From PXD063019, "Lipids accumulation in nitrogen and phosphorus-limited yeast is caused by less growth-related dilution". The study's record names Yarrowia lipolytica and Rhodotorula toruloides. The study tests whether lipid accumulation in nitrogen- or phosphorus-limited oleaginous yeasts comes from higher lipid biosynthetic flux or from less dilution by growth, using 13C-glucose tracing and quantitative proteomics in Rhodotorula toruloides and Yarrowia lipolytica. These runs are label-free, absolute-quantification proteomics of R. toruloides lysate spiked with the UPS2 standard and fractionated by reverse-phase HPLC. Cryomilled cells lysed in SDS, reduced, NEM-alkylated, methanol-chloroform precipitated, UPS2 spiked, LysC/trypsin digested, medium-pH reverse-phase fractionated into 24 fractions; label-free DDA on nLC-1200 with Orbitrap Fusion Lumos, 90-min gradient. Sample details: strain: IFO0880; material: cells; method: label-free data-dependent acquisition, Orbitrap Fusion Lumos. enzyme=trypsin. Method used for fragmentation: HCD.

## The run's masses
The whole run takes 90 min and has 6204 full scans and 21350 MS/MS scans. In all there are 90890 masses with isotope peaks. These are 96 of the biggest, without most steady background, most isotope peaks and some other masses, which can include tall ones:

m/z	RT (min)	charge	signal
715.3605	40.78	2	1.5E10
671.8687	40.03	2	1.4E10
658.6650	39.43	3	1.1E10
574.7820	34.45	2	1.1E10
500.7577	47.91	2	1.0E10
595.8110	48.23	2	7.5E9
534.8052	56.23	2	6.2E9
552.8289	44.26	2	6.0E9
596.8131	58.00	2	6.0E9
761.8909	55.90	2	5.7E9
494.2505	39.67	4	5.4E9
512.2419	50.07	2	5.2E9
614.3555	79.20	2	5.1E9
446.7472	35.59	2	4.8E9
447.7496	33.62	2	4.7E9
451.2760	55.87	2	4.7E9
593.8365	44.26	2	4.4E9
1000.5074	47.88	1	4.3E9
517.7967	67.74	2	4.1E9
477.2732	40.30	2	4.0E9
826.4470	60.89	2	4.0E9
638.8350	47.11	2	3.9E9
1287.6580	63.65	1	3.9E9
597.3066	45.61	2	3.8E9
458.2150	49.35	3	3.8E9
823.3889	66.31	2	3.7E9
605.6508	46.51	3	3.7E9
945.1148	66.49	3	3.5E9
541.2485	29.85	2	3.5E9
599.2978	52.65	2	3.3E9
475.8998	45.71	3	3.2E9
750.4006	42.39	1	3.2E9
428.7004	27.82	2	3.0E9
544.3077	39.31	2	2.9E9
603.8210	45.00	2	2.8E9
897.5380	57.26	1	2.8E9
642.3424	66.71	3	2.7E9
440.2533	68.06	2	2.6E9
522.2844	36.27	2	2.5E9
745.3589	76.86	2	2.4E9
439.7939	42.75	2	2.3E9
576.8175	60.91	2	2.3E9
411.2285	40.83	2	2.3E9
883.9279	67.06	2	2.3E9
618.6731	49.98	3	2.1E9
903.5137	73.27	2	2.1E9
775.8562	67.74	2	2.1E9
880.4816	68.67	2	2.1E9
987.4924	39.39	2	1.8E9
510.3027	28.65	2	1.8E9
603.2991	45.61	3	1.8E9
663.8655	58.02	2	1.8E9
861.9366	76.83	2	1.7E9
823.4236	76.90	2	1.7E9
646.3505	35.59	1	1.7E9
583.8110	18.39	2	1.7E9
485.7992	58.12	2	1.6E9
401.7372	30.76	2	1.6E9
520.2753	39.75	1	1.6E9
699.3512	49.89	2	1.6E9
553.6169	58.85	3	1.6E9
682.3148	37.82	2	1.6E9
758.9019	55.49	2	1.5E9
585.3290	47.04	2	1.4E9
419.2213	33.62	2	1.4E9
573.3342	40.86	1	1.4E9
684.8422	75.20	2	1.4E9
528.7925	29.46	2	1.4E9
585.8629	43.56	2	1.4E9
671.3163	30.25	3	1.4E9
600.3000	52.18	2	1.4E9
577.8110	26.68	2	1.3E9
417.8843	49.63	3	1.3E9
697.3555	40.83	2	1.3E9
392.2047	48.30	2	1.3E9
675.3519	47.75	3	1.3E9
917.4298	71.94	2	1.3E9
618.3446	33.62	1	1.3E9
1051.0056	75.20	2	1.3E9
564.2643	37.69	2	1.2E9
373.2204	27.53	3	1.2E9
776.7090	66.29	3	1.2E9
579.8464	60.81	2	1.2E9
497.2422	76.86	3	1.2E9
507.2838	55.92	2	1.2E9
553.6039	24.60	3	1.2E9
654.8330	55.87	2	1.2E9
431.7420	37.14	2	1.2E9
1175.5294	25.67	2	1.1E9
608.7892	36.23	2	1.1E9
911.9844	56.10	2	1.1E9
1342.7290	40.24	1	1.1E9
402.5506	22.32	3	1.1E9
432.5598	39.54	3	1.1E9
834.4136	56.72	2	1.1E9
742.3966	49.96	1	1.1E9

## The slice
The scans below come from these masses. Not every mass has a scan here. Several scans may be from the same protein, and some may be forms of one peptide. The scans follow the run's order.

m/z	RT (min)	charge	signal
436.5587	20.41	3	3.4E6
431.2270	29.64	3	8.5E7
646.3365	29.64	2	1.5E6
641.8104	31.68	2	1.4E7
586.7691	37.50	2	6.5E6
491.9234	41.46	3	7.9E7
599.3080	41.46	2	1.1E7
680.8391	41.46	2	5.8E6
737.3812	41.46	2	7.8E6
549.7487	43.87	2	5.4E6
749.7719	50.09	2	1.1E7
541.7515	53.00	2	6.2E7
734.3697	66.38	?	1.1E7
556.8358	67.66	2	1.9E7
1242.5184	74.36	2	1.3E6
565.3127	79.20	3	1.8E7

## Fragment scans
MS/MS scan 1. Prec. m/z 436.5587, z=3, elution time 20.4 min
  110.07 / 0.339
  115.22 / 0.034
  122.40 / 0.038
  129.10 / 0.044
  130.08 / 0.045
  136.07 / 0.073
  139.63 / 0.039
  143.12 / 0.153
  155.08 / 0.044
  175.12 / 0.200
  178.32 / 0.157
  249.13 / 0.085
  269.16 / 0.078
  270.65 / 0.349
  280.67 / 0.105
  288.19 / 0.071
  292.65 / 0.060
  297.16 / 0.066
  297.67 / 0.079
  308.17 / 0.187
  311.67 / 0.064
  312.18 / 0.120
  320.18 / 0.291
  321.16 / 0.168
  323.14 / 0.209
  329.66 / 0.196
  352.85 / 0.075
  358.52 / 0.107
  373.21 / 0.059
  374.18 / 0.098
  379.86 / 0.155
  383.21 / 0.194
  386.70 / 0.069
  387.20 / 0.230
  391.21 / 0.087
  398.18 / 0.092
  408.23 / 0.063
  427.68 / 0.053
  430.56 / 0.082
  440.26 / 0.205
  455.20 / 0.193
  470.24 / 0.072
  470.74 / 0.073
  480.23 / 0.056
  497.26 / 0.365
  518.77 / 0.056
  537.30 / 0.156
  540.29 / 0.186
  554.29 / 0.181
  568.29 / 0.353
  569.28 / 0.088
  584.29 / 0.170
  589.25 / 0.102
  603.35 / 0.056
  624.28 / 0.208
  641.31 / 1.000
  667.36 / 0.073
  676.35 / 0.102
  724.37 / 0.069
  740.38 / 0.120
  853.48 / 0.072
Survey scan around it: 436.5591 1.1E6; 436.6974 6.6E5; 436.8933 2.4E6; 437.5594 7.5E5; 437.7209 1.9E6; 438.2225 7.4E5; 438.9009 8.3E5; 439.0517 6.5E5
Ion assignments: 110.07 imm H; 143.12 a_2; 175.12 y_1; 249.13 y_4^2+; 292.65 y_5^2+; 308.17 b_3; 312.18 y_2; 321.16 y_6^2+; 323.14 int(NAH); 379.86 y_10^3+; 383.21 y_3; 391.21 b_4-CH4SO; 398.18 int(LHM[Oxidation]); 430.56 parent-H2O^3+; 455.20 b_4; 480.23 y_4-NH3; 497.26 y_4; 540.29 a_5; 568.29 b_5; 569.28 y_10^2+; 584.29 y_5; 624.28 y_6-NH3; 641.31 y_6; 667.36 b_6; 724.37 b_7; 740.38 y_7; 853.48 y_8
What it could be:
- GLHM[Oxidation]LVGSNAHR (confidence 99%)
From: FGENESH: predicted gene_15.204 protein (FGENESH: predicted gene_15.204, A0A0K3CQS8)

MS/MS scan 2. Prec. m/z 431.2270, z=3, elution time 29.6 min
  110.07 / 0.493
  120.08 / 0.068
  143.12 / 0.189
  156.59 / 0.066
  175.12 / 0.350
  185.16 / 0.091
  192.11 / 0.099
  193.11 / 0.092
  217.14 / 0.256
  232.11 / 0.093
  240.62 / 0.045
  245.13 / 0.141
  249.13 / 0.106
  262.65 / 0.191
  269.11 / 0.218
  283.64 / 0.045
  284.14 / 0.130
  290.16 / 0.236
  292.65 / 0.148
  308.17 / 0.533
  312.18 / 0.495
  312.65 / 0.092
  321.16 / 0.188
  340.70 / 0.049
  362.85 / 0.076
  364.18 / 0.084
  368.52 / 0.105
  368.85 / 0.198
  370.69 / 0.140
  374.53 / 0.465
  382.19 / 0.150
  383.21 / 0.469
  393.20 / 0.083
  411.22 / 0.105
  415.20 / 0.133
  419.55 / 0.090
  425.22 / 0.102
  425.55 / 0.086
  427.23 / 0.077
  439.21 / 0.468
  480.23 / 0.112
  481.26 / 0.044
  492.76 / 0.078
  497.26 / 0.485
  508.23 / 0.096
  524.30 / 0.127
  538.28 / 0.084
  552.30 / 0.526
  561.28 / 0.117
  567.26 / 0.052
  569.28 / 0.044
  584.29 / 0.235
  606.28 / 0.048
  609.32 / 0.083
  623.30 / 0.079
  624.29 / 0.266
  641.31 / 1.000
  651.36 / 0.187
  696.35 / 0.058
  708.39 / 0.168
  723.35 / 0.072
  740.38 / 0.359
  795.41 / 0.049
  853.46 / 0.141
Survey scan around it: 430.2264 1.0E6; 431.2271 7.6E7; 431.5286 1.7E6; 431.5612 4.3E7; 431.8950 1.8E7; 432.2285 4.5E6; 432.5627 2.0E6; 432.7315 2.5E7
Compared with scan 1, this peptide measures about 16.00 Da lighter. Shared peaks include that scan's y_4, y_4^2+, y_5, y_5^2+, y_6, y_6^2+, y_7 and y_8. Shifted by that mass, divided by the ion's charge: that scan's b_4 to 439.21, b_5 to 552.30, b_6 to 651.36, b_7 to 708.39, y_10^2+ to 561.28.
Ion assignments: 110.07 imm H; 143.12 a_2; 156.59 y_2^2+; 175.12 y_1; 192.11 y_3^2+; 217.14 int(ML-CO); 240.62 y_4-NH3^2+; 245.13 int(ML); 249.13 y_4^2+; 269.11 int(HM); 283.64 y_5-H2O^2+; 284.14 y_5-NH3^2+; 290.16 b_3-H2O; 292.65 y_5^2+; 308.17 b_3; 312.65 y_6-NH3^2+; 321.16 y_6^2+; 370.69 y_7^2+; 374.53 y_10^3+; 382.19 int(LHM); 383.21 y_3; 411.22 a_4; 425.22 parent-H2O^3+; 425.55 parent-NH3^3+; 427.23 y_8^2+; 439.21 b_4; 480.23 y_4-NH3; 481.26 int(HMLV); 492.76 y_9^2+; 497.26 y_4; 524.30 a_5; 552.30 b_5; 561.28 y_10^2+; 567.26 y_5-NH3; 584.29 y_5; 609.32 y_11-NH3^2+; 623.30 y_6-H2O; 624.29 y_6-NH3; 641.31 y_6; 651.36 b_6; 708.39 b_7; 723.35 y_7-NH3; 740.38 y_7; 795.41 b_8; 853.46 y_8
What it could be:
- GLHMLVGSNAHR (confidence 99%)
From: FGENESH: predicted gene_15.204 protein (FGENESH: predicted gene_15.204, A0A0K3CQS8)

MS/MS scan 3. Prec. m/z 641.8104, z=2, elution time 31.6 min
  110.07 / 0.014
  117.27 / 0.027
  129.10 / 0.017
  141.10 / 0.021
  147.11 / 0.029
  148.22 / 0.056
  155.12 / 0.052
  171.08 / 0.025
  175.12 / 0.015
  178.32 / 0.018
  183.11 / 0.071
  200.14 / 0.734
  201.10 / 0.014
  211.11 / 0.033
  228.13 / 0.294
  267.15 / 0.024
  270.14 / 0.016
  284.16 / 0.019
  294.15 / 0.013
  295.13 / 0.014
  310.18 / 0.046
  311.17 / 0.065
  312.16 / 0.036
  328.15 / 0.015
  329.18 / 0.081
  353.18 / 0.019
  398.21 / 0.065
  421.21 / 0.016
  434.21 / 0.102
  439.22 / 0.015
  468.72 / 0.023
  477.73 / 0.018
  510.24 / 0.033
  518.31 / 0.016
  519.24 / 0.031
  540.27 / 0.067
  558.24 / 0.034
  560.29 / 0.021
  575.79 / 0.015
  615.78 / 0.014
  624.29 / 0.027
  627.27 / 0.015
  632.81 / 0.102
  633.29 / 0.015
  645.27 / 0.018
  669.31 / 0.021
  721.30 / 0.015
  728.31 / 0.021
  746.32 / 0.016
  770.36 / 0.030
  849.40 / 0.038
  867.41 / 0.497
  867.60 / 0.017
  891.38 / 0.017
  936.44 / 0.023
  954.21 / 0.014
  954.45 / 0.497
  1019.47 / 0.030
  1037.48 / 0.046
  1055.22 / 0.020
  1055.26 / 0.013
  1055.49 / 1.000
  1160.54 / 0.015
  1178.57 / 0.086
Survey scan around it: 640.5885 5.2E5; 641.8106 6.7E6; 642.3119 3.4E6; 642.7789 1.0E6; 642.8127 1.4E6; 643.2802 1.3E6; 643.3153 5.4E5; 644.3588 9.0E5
Ion assignments: 129.10 y_1-H2O; 147.11 y_1; 200.14 a_2; 211.11 b_2-NH3; 228.13 b_2; 310.18 y_2; 311.17 b_3-H2O; 312.16 b_3-NH3; 328.15 int(PTE); 329.18 b_3; 398.21 b_4-H2O; 421.21 y_3-H2O; 434.21 y_7^2+; 439.22 y_3; 468.72 y_8-H2O^2+; 477.73 y_8^2+; 519.24 y_9-H2O^2+; 540.27 y_4; 558.24 int(PTETE); 575.79 y_10-H2O^2+; 632.81 parent-H2O^2+; 633.29 parent-NH3^2+; 669.31 y_5; 721.30 int(PTETEY); 770.36 y_6; 849.40 y_7-H2O; 867.41 y_7; 936.44 y_8-H2O; 954.45 y_8; 1037.48 y_9-H2O; 1055.49 y_9
What it could be:
- NLTSPTETEYK (confidence 99%)
From: Ubiquitin carboxyl-terminal hydrolase (FGENESH: predicted gene_7.236, A0A0K3CHM8)

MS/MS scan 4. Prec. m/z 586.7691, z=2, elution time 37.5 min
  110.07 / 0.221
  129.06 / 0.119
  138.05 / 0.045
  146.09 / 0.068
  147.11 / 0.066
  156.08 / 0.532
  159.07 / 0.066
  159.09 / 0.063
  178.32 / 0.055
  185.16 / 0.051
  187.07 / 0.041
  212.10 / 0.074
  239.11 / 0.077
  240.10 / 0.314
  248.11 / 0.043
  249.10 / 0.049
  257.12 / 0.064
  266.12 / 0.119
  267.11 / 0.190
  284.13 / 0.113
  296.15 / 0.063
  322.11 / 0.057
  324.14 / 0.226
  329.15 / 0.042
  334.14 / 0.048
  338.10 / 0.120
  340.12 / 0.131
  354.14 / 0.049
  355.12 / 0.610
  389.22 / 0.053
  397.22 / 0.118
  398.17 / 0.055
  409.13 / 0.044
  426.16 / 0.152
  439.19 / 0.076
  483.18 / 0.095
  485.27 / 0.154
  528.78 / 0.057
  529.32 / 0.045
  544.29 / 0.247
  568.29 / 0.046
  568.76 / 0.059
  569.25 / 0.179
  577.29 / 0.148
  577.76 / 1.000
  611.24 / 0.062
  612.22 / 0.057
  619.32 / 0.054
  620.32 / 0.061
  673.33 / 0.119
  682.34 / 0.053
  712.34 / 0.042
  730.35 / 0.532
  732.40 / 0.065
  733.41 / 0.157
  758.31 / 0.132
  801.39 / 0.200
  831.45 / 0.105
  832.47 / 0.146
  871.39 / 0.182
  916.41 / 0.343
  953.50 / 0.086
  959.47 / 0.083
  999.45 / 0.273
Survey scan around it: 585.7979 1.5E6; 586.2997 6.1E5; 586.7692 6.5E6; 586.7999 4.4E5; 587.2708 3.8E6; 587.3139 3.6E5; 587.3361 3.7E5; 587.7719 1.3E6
Ion assignments: 110.07 imm H; 129.06 int(AG); 156.08 y_1; 159.07 int(DA-CO); 187.07 int(DA); 239.11 b_2-H2O; 240.10 b_2-NH3; 257.12 b_2; 266.12 y_2-H2O; 267.11 y_2-NH3; 284.13 y_2; 334.14 int(GEF); 354.14 b_3-H2O; 355.12 b_3-NH3; 389.22 int(FLQ); 397.22 y_3; 426.16 b_4-NH3; 483.18 b_5-NH3; 544.29 y_4; 577.76 parent-H2O^2+; 611.24 b_6-H2O; 612.22 b_6-NH3; 673.33 y_5; 712.34 y_6-H2O; 730.35 y_6; 758.31 b_7-H2O; 801.39 y_7; 871.39 b_8-H2O; 916.41 y_8; 999.45 b_9-H2O
What it could be:
- QQDAGEFLQH (confidence 99%)
From: Ubiquitin carboxyl-terminal hydrolase (FGENESH: predicted gene_7.236, A0A0K3CHM8)

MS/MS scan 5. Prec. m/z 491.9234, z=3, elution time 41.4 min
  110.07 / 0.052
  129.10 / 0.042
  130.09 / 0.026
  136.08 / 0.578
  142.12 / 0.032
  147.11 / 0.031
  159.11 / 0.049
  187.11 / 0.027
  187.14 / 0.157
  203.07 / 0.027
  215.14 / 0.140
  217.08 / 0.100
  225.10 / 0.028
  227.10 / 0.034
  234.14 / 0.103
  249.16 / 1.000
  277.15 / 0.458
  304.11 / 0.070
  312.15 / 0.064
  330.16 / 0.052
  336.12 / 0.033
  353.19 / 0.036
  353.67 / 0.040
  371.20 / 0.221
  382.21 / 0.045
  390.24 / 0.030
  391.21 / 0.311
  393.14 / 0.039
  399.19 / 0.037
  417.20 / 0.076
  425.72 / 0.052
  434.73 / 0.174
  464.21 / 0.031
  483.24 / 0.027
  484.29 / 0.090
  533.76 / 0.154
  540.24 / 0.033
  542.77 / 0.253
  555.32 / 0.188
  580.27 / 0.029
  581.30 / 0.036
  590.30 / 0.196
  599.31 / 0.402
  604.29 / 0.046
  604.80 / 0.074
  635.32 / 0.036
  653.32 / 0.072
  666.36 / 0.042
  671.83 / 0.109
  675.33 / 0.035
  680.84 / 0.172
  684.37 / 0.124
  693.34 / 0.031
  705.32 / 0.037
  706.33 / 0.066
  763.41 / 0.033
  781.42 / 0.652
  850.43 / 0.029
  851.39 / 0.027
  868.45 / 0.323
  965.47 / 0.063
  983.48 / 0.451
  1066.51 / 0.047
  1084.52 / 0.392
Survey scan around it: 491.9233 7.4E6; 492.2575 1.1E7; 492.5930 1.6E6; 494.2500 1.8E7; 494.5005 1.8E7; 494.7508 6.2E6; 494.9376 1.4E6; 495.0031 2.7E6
Ion assignments: 110.07 imm H; 129.10 y_1-H2O; 130.09 y_1-NH3; 136.08 imm Y; 147.11 y_1; 187.14 int(LT-CO); 203.07 int(DS); 215.14 int(LT); 217.08 int(TD); 225.10 int(HS); 227.10 int(PE); 234.14 y_2; 249.16 a_2; 277.15 b_2; 304.11 int(TDS); 312.15 int(LTD-H2O); 330.16 int(LTD); 353.19 y_3-H2O; 371.20 y_3; 382.21 y_7-H2O^2+; 390.24 b_3; 391.21 y_7^2+; 417.20 int(LTDS); 425.72 y_8-H2O^2+; 434.73 y_8^2+; 483.24 y_9-H2O^2+; 484.29 y_4; 533.76 y_10-H2O^2+; 542.77 y_10^2+; 555.32 y_5; 590.30 y_11-H2O^2+; 599.31 y_11^2+; 635.32 int(PEAIHS); 666.36 y_6-H2O; 671.83 y_12-H2O^2+; 675.33 b_6-H2O; 680.84 y_12^2+; 684.37 y_6; 693.34 b_6; 763.41 y_7-H2O; 781.42 y_7; 868.45 y_8; 965.47 y_9-H2O; 983.48 y_9; 1066.51 y_10-H2O; 1084.52 y_10
What it could be:
- IYLTDSPEAIHSK (confidence 99%)
From: tryptophan--tRNA ligase (FGENESH: predicted gene_7.396, A0A0K3CI14)

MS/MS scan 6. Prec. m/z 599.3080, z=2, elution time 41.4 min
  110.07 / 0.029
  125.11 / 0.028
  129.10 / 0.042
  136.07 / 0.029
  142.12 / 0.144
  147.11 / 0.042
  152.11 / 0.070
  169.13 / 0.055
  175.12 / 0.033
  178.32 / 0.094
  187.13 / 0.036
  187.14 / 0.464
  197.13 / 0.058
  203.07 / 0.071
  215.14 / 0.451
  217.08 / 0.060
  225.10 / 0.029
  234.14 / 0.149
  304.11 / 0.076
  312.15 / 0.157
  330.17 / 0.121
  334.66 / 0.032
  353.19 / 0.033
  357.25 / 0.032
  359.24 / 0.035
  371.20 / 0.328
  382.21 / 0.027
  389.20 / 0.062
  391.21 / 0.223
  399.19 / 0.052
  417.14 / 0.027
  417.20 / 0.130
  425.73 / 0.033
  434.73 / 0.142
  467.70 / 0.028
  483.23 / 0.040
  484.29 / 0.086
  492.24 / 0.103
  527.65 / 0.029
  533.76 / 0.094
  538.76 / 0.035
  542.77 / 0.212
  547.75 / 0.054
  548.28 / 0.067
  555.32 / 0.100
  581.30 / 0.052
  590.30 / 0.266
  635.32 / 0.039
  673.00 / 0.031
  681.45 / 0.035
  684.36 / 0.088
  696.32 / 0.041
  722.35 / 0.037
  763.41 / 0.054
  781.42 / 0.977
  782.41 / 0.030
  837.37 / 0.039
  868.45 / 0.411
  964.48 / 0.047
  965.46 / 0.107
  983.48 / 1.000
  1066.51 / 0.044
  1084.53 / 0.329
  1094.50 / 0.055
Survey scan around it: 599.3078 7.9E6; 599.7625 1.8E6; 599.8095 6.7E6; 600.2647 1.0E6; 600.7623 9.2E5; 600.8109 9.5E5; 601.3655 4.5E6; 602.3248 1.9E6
Against scan 5, this peptide measures about 276.15 Da lighter. The two peak together, so the shorter may have broken off the longer in the ion source. Recurring here: scan 5's y_6, y_7, y_7^2+, y_8, y_8^2+, y_9, y_10 and y_10^2+. Moved by the same mass: scan 5's b_6 to 417.20 (b_4 here).
Ion assignments: 110.07 imm H; 129.10 y_1-H2O; 147.11 y_1; 187.14 a_2; 197.13 b_2-H2O; 203.07 int(DS); 215.14 b_2; 217.08 int(TD); 225.10 int(HS); 234.14 y_2; 304.11 int(TDS); 312.15 b_3-H2O; 330.17 b_3; 353.19 y_3-H2O; 371.20 y_3; 382.21 y_7-H2O^2+; 389.20 a_4; 391.21 y_7^2+; 399.19 b_4-H2O; 417.20 b_4; 425.73 y_8-H2O^2+; 434.73 y_8^2+; 483.23 y_9-H2O^2+; 484.29 y_4; 492.24 y_9^2+; 533.76 y_10-H2O^2+; 542.77 y_10^2+; 548.28 int(PEAIH); 555.32 y_5; 590.30 parent-H2O^2+; 684.36 y_6; 696.32 b_7-H2O; 763.41 y_7-H2O; 781.42 y_7; 868.45 y_8; 965.46 y_9-H2O; 983.48 y_9; 1066.51 y_10-H2O; 1084.53 y_10
What it could be:
- LTDSPEAIHSK (confidence 99%)
From: tryptophan--tRNA ligase (FGENESH: predicted gene_7.396, A0A0K3CI14)

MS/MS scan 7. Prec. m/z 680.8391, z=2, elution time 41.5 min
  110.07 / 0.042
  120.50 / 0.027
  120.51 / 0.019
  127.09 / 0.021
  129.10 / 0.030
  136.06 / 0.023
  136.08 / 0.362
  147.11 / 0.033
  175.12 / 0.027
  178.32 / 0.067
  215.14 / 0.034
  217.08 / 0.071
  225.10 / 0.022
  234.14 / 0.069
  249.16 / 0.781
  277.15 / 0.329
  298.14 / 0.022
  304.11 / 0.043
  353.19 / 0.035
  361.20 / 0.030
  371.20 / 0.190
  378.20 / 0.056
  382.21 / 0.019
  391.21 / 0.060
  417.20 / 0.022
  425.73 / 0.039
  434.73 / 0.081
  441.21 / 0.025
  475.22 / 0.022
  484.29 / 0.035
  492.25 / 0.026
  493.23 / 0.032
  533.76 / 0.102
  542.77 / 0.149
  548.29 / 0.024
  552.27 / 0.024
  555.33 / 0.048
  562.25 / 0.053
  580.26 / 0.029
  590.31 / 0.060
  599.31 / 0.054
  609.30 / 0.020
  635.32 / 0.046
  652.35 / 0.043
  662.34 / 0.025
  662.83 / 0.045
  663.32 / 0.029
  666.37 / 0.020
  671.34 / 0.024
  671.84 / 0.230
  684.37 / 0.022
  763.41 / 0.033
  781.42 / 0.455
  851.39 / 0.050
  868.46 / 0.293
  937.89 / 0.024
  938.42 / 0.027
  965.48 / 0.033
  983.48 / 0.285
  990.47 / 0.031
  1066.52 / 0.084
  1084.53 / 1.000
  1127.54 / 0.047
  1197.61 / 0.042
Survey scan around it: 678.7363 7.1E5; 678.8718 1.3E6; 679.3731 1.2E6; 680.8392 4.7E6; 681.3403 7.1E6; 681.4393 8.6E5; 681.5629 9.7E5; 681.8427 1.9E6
Relative to scan 5, this peptide measures about 113.08 Da lighter. The two peak together, so the shorter may have broken off the longer in the ion source. Recurring here: scan 5's y_7, y_7^2+, y_8, y_8^2+, y_9, y_10, y_10^2+ and y_11^2+. Shifted by that mass: scan 5's b_3 to 277.15 (b_2 here), b_6 to 580.26 (b_5 here).
Ion assignments: 110.07 imm H; 129.10 y_1-H2O; 136.08 imm Y; 147.11 y_1; 215.14 int(LT); 217.08 int(TD); 225.10 int(HS); 234.14 y_2; 249.16 a_2; 277.15 b_2; 298.14 int(PEA); 304.11 int(TDS); 353.19 y_3-H2O; 371.20 y_3; 378.20 b_3; 382.21 y_7-H2O^2+; 391.21 y_7^2+; 417.20 int(LTDS); 425.73 y_8-H2O^2+; 434.73 y_8^2+; 475.22 b_4-H2O; 484.29 y_4; 492.25 y_9^2+; 493.23 b_4; 533.76 y_10-H2O^2+; 542.77 y_10^2+; 552.27 a_5; 555.33 y_5; 562.25 b_5-H2O; 580.26 b_5; 590.31 y_11-H2O^2+; 599.31 y_11^2+; 666.37 y_6-H2O; 671.84 parent-H2O^2+; 684.37 y_6; 763.41 y_7-H2O; 781.42 y_7; 868.46 y_8; 965.48 y_9-H2O; 983.48 y_9; 990.47 b_9; 1066.52 y_10-H2O; 1084.53 y_10; 1127.54 b_10; 1197.61 y_11
What it could be:
- YLTDSPEAIHSK (confidence 99%)
From: tryptophan--tRNA ligase (FGENESH: predicted gene_7.396, A0A0K3CI14)

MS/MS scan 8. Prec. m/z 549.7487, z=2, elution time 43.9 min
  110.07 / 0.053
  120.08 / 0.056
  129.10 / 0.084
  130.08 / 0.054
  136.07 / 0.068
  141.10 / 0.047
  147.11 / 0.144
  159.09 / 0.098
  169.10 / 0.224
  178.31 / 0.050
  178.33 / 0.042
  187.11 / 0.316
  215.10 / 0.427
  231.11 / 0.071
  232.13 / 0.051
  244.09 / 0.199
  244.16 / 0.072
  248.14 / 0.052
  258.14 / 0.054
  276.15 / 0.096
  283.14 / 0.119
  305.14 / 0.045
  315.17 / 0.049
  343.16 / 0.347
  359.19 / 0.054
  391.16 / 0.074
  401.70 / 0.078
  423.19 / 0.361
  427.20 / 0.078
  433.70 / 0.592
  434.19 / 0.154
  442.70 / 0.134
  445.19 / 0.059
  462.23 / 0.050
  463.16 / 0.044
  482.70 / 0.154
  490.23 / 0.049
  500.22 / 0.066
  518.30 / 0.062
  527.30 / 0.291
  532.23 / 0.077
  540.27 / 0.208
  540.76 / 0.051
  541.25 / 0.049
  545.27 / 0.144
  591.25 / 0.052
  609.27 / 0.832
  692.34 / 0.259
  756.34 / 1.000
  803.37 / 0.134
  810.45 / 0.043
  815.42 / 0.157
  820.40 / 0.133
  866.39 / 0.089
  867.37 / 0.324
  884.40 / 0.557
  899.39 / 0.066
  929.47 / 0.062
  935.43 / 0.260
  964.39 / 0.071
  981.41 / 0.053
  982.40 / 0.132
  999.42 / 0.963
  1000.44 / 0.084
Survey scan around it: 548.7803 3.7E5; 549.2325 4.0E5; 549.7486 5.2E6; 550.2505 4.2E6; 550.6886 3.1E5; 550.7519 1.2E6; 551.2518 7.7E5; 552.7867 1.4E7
Ion assignments: 120.08 imm F; 129.10 y_1-H2O; 130.08 y_1-NH3; 147.11 y_1; 159.09 imm W; 187.11 a_2; 215.10 b_2; 244.09 int(DQ); 258.14 y_2-H2O; 276.15 y_2; 305.14 y_4^2+; 315.17 a_3; 343.16 b_3; 359.19 y_3-CH4SO; 391.16 int(DQF); 423.19 y_3; 433.70 y_6-H2O^2+; 434.19 y_6-NH3^2+; 442.70 y_6^2+; 462.23 a_4; 463.16 int(WM[Oxidation]E); 490.23 b_4; 500.22 y_7^2+; 545.27 y_4-CH4SO; 591.25 y_4-H2O; 609.27 y_4; 692.34 y_5-CH4SO; 756.34 y_5; 820.40 y_6-CH4SO; 866.39 y_6-H2O; 867.37 y_6-NH3; 884.40 y_6; 935.43 y_7-CH4SO; 981.41 y_7-H2O; 982.40 y_7-NH3; 999.42 y_7
What it could be:
- VDQFWM[Oxidation]EK (confidence 99%)
From: FGENESH: predicted gene_15.204 protein (FGENESH: predicted gene_15.204, A0A0K3CQS8)

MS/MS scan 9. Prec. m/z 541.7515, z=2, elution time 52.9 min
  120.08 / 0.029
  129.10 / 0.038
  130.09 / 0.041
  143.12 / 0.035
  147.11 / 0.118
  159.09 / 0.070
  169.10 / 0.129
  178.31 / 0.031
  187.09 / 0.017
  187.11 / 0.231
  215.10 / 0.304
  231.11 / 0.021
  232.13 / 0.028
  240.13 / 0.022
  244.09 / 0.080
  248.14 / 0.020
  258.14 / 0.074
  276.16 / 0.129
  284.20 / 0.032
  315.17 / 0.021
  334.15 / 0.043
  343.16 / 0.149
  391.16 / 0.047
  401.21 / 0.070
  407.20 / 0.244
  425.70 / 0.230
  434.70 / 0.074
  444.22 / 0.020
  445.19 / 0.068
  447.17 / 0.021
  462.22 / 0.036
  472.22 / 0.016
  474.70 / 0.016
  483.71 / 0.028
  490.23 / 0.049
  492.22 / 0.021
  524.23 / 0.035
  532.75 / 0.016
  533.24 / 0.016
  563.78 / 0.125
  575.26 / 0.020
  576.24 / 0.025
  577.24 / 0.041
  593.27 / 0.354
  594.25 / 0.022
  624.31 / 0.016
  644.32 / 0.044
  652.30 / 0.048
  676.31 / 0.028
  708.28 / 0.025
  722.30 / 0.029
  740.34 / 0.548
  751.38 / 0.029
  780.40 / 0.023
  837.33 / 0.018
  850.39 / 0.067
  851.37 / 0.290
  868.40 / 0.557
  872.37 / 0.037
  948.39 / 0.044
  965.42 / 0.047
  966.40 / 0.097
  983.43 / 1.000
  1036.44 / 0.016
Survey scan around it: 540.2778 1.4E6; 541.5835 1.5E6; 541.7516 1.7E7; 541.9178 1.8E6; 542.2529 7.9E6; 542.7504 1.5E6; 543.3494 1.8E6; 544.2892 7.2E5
Against scan 8, the neutral mass is about 15.99 Da lighter. Recurring here: scan 8's b_2, b_3, b_4, y_1 and y_2. Moved by the same mass, divided by the ion's charge: that scan's y_3 to 407.20, y_4 to 593.27, y_5 to 740.34, y_6 to 868.40, y_6^2+ to 434.70.
Ion assignments: 120.08 imm F; 129.10 y_1-H2O; 130.09 y_1-NH3; 147.11 y_1; 159.09 imm W; 187.11 a_2; 215.10 b_2; 244.09 int(DQ); 258.14 y_2-H2O; 276.16 y_2; 315.17 a_3; 334.15 int(FW); 343.16 b_3; 391.16 int(DQF); 407.20 y_3; 425.70 y_6-H2O^2+; 434.70 y_6^2+; 447.17 int(WME); 472.22 b_4-H2O; 483.71 y_7-NH3^2+; 490.23 b_4; 492.22 y_7^2+; 532.75 parent-H2O^2+; 533.24 parent-NH3^2+; 577.24 int(DQFW); 593.27 y_4; 676.31 b_5; 740.34 y_5; 850.39 y_6-H2O; 851.37 y_6-NH3; 868.40 y_6; 965.42 y_7-H2O; 966.40 y_7-NH3; 983.43 y_7
What it could be:
- VDQFWMEK (confidence 99%)
From: FGENESH: predicted gene_15.204 protein (FGENESH: predicted gene_15.204, A0A0K3CQS8)

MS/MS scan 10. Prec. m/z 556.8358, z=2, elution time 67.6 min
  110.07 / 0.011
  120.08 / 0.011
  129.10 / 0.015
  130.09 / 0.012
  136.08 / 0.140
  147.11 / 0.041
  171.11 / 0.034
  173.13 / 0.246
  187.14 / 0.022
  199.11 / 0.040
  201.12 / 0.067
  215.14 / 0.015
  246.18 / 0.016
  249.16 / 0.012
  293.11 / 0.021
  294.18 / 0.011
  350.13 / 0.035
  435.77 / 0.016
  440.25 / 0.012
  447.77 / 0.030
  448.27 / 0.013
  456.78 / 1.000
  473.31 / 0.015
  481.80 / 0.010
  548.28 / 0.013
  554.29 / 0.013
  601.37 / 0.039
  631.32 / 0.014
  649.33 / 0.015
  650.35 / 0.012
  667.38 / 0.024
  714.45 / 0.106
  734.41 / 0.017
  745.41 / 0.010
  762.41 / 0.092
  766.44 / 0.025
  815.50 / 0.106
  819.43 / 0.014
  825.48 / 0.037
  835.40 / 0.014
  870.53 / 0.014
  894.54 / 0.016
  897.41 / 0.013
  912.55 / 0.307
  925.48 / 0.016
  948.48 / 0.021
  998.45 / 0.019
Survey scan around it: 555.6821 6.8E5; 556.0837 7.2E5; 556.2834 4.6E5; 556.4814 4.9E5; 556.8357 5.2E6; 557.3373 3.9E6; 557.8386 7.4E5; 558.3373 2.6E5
Ion assignments: 129.10 y_1-H2O; 130.09 y_1-NH3; 147.11 y_1; 171.11 int(PT-CO); 173.13 a_2; 187.14 int(TL-CO); 199.11 int(PT); 201.12 b_2; 215.14 int(TL); 246.18 y_2; 440.25 int(PTLQ); 447.77 y_8-H2O^2+; 448.27 y_8-NH3^2+; 456.78 y_8^2+; 473.31 y_4; 554.29 int(PTLQN); 601.37 y_5; 667.38 int(PTLQNL); 714.45 y_6; 815.50 y_7; 894.54 y_8-H2O; 912.55 y_8
What it could be:
- SLPTLQNLVK (confidence 99%)
From: SDA1-domain containing protein (FGENESH: predicted gene_5.414, A0A0K3CDL8)

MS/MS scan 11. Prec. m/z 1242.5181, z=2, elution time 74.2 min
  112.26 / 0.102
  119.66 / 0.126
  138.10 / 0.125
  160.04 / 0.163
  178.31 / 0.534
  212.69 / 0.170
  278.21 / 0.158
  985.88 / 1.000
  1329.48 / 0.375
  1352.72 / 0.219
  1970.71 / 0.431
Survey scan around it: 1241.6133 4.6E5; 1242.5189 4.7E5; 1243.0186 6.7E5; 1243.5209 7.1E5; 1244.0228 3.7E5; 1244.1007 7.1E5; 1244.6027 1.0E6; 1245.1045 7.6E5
Ion assignments: 985.88 y_16^2+; 1329.48 y_9; 1970.71 y_16
What it could be:
- LGTIEPDGSADVYC[Nethylmaleimide]YAC[Nethylmaleimide]DDAR (confidence 50%)
From: Ubiquitin carboxyl-terminal hydrolase (FGENESH: predicted gene_7.236, A0A0K3CHM8), if the peptide is right

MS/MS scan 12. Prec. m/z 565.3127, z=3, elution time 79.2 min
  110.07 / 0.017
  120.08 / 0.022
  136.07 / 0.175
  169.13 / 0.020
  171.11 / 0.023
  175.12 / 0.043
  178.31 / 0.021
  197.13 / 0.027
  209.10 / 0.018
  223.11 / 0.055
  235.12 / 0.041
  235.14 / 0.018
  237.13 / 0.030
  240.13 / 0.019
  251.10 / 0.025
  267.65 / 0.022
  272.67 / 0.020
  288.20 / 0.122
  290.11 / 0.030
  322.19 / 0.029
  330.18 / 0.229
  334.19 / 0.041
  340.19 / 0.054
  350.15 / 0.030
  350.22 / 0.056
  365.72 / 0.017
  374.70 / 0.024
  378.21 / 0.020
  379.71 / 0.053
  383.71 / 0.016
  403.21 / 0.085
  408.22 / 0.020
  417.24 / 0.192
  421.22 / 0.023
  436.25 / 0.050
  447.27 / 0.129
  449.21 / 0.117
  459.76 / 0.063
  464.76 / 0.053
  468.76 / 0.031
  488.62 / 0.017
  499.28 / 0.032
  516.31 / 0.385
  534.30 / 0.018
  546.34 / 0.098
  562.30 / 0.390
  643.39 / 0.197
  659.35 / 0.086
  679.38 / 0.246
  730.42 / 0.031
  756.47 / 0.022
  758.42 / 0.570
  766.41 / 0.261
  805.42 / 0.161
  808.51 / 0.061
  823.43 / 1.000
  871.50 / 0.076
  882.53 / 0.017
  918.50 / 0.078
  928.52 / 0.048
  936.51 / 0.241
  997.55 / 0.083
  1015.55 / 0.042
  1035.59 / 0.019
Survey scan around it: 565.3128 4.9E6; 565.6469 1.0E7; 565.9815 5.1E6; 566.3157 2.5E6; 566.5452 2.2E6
Ion assignments: 110.07 imm H; 136.07 imm Y; 169.13 int(PV-CO); 171.11 int(IG); 175.12 y_1; 197.13 int(PV); 223.11 int(SY-CO); 235.12 int(PH); 237.13 int(HV); 251.10 int(SY); 288.20 y_2; 330.18 b_6^2+; 334.19 int(PHV); 340.19 y_5^2+; 350.15 b_3; 350.22 int(HVI); 374.70 y_6-H2O^2+; 379.71 b_7^2+; 383.71 y_6^2+; 403.21 y_7-H2O^2+; 417.24 y_3; 421.22 a_4; 436.25 b_8^2+; 447.27 int(PHVI); 449.21 b_4; 459.76 y_8-H2O^2+; 464.76 b_9^2+; 468.76 y_8^2+; 516.31 y_4; 534.30 a_5; 562.30 b_5; 643.39 int(PHVIPV); 659.35 b_6; 679.38 y_5; 730.42 a_7; 758.42 b_7; 766.41 y_6; 805.42 y_7-H2O; 823.43 y_7; 871.50 b_8; 918.50 y_8-H2O; 928.52 b_9; 936.51 y_8; 997.55 b_10-H2O; 1015.55 b_10; 1035.59 y_9
What it could be:
- DPHVIPVIGSYVELR (confidence 99%)
From: FGENESH: predicted gene_15.204 protein (FGENESH: predicted gene_15.204, A0A0K3CQS8)

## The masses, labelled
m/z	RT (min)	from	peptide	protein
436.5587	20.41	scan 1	GLHM[Oxidation]LVGSNAHR	FGENESH: predicted gene_15.204 protein (A0A0K3CQS8)
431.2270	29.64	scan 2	GLHMLVGSNAHR	FGENESH: predicted gene_15.204 protein (A0A0K3CQS8)
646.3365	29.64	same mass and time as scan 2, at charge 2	GLHMLVGSNAHR	FGENESH: predicted gene_15.204 protein (A0A0K3CQS8)
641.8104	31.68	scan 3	NLTSPTETEYK	Ubiquitin carboxyl-terminal hydrolase (A0A0K3CHM8)
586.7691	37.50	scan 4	QQDAGEFLQH	Ubiquitin carboxyl-terminal hydrolase (A0A0K3CHM8)
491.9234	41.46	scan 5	IYLTDSPEAIHSK	tryptophan--tRNA ligase (A0A0K3CI14)
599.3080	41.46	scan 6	LTDSPEAIHSK	tryptophan--tRNA ligase (A0A0K3CI14)
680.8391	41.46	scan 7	YLTDSPEAIHSK	tryptophan--tRNA ligase (A0A0K3CI14)
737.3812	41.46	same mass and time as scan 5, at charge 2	IYLTDSPEAIHSK	tryptophan--tRNA ligase (A0A0K3CI14)
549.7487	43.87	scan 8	VDQFWM[Oxidation]EK	FGENESH: predicted gene_15.204 protein (A0A0K3CQS8)
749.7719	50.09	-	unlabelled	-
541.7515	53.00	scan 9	VDQFWMEK	FGENESH: predicted gene_15.204 protein (A0A0K3CQS8)
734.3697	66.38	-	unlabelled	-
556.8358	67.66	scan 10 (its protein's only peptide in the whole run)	SLPTLQNLVK	SDA1-domain containing protein (A0A0K3CDL8) (rests on one peptide)
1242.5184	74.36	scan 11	LGTIEPDGSADVYC[Nethylmaleimide]YAC[Nethylmaleimide]DDAR (only a guess)	Ubiquitin carboxyl-terminal hydrolase (A0A0K3CHM8), if the peptide is right
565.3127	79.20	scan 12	DPHVIPVIGSYVELR	FGENESH: predicted gene_15.204 protein (A0A0K3CQS8)

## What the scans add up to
- Scans 1, 2, 8, 9 and 12: 3 peptides of FGENESH: predicted gene_15.204 protein (FGENESH: predicted gene_15.204, A0A0K3CQS8). These scans cover residues 224-231, 247-261 and 303-314 of its 389 residues.
- Scans 3 and 4: 2 peptides of Ubiquitin carboxyl-terminal hydrolase (FGENESH: predicted gene_7.236, A0A0K3CHM8). These scans cover residues 432-441 and 540-550 of its 840 residues. Scan 11 may belong here too.
- Scans 5, 6 and 7: 3 peptides of tryptophan--tRNA ligase (FGENESH: predicted gene_7.396, A0A0K3CI14). These scans cover residues 290-302 of its 413 residues.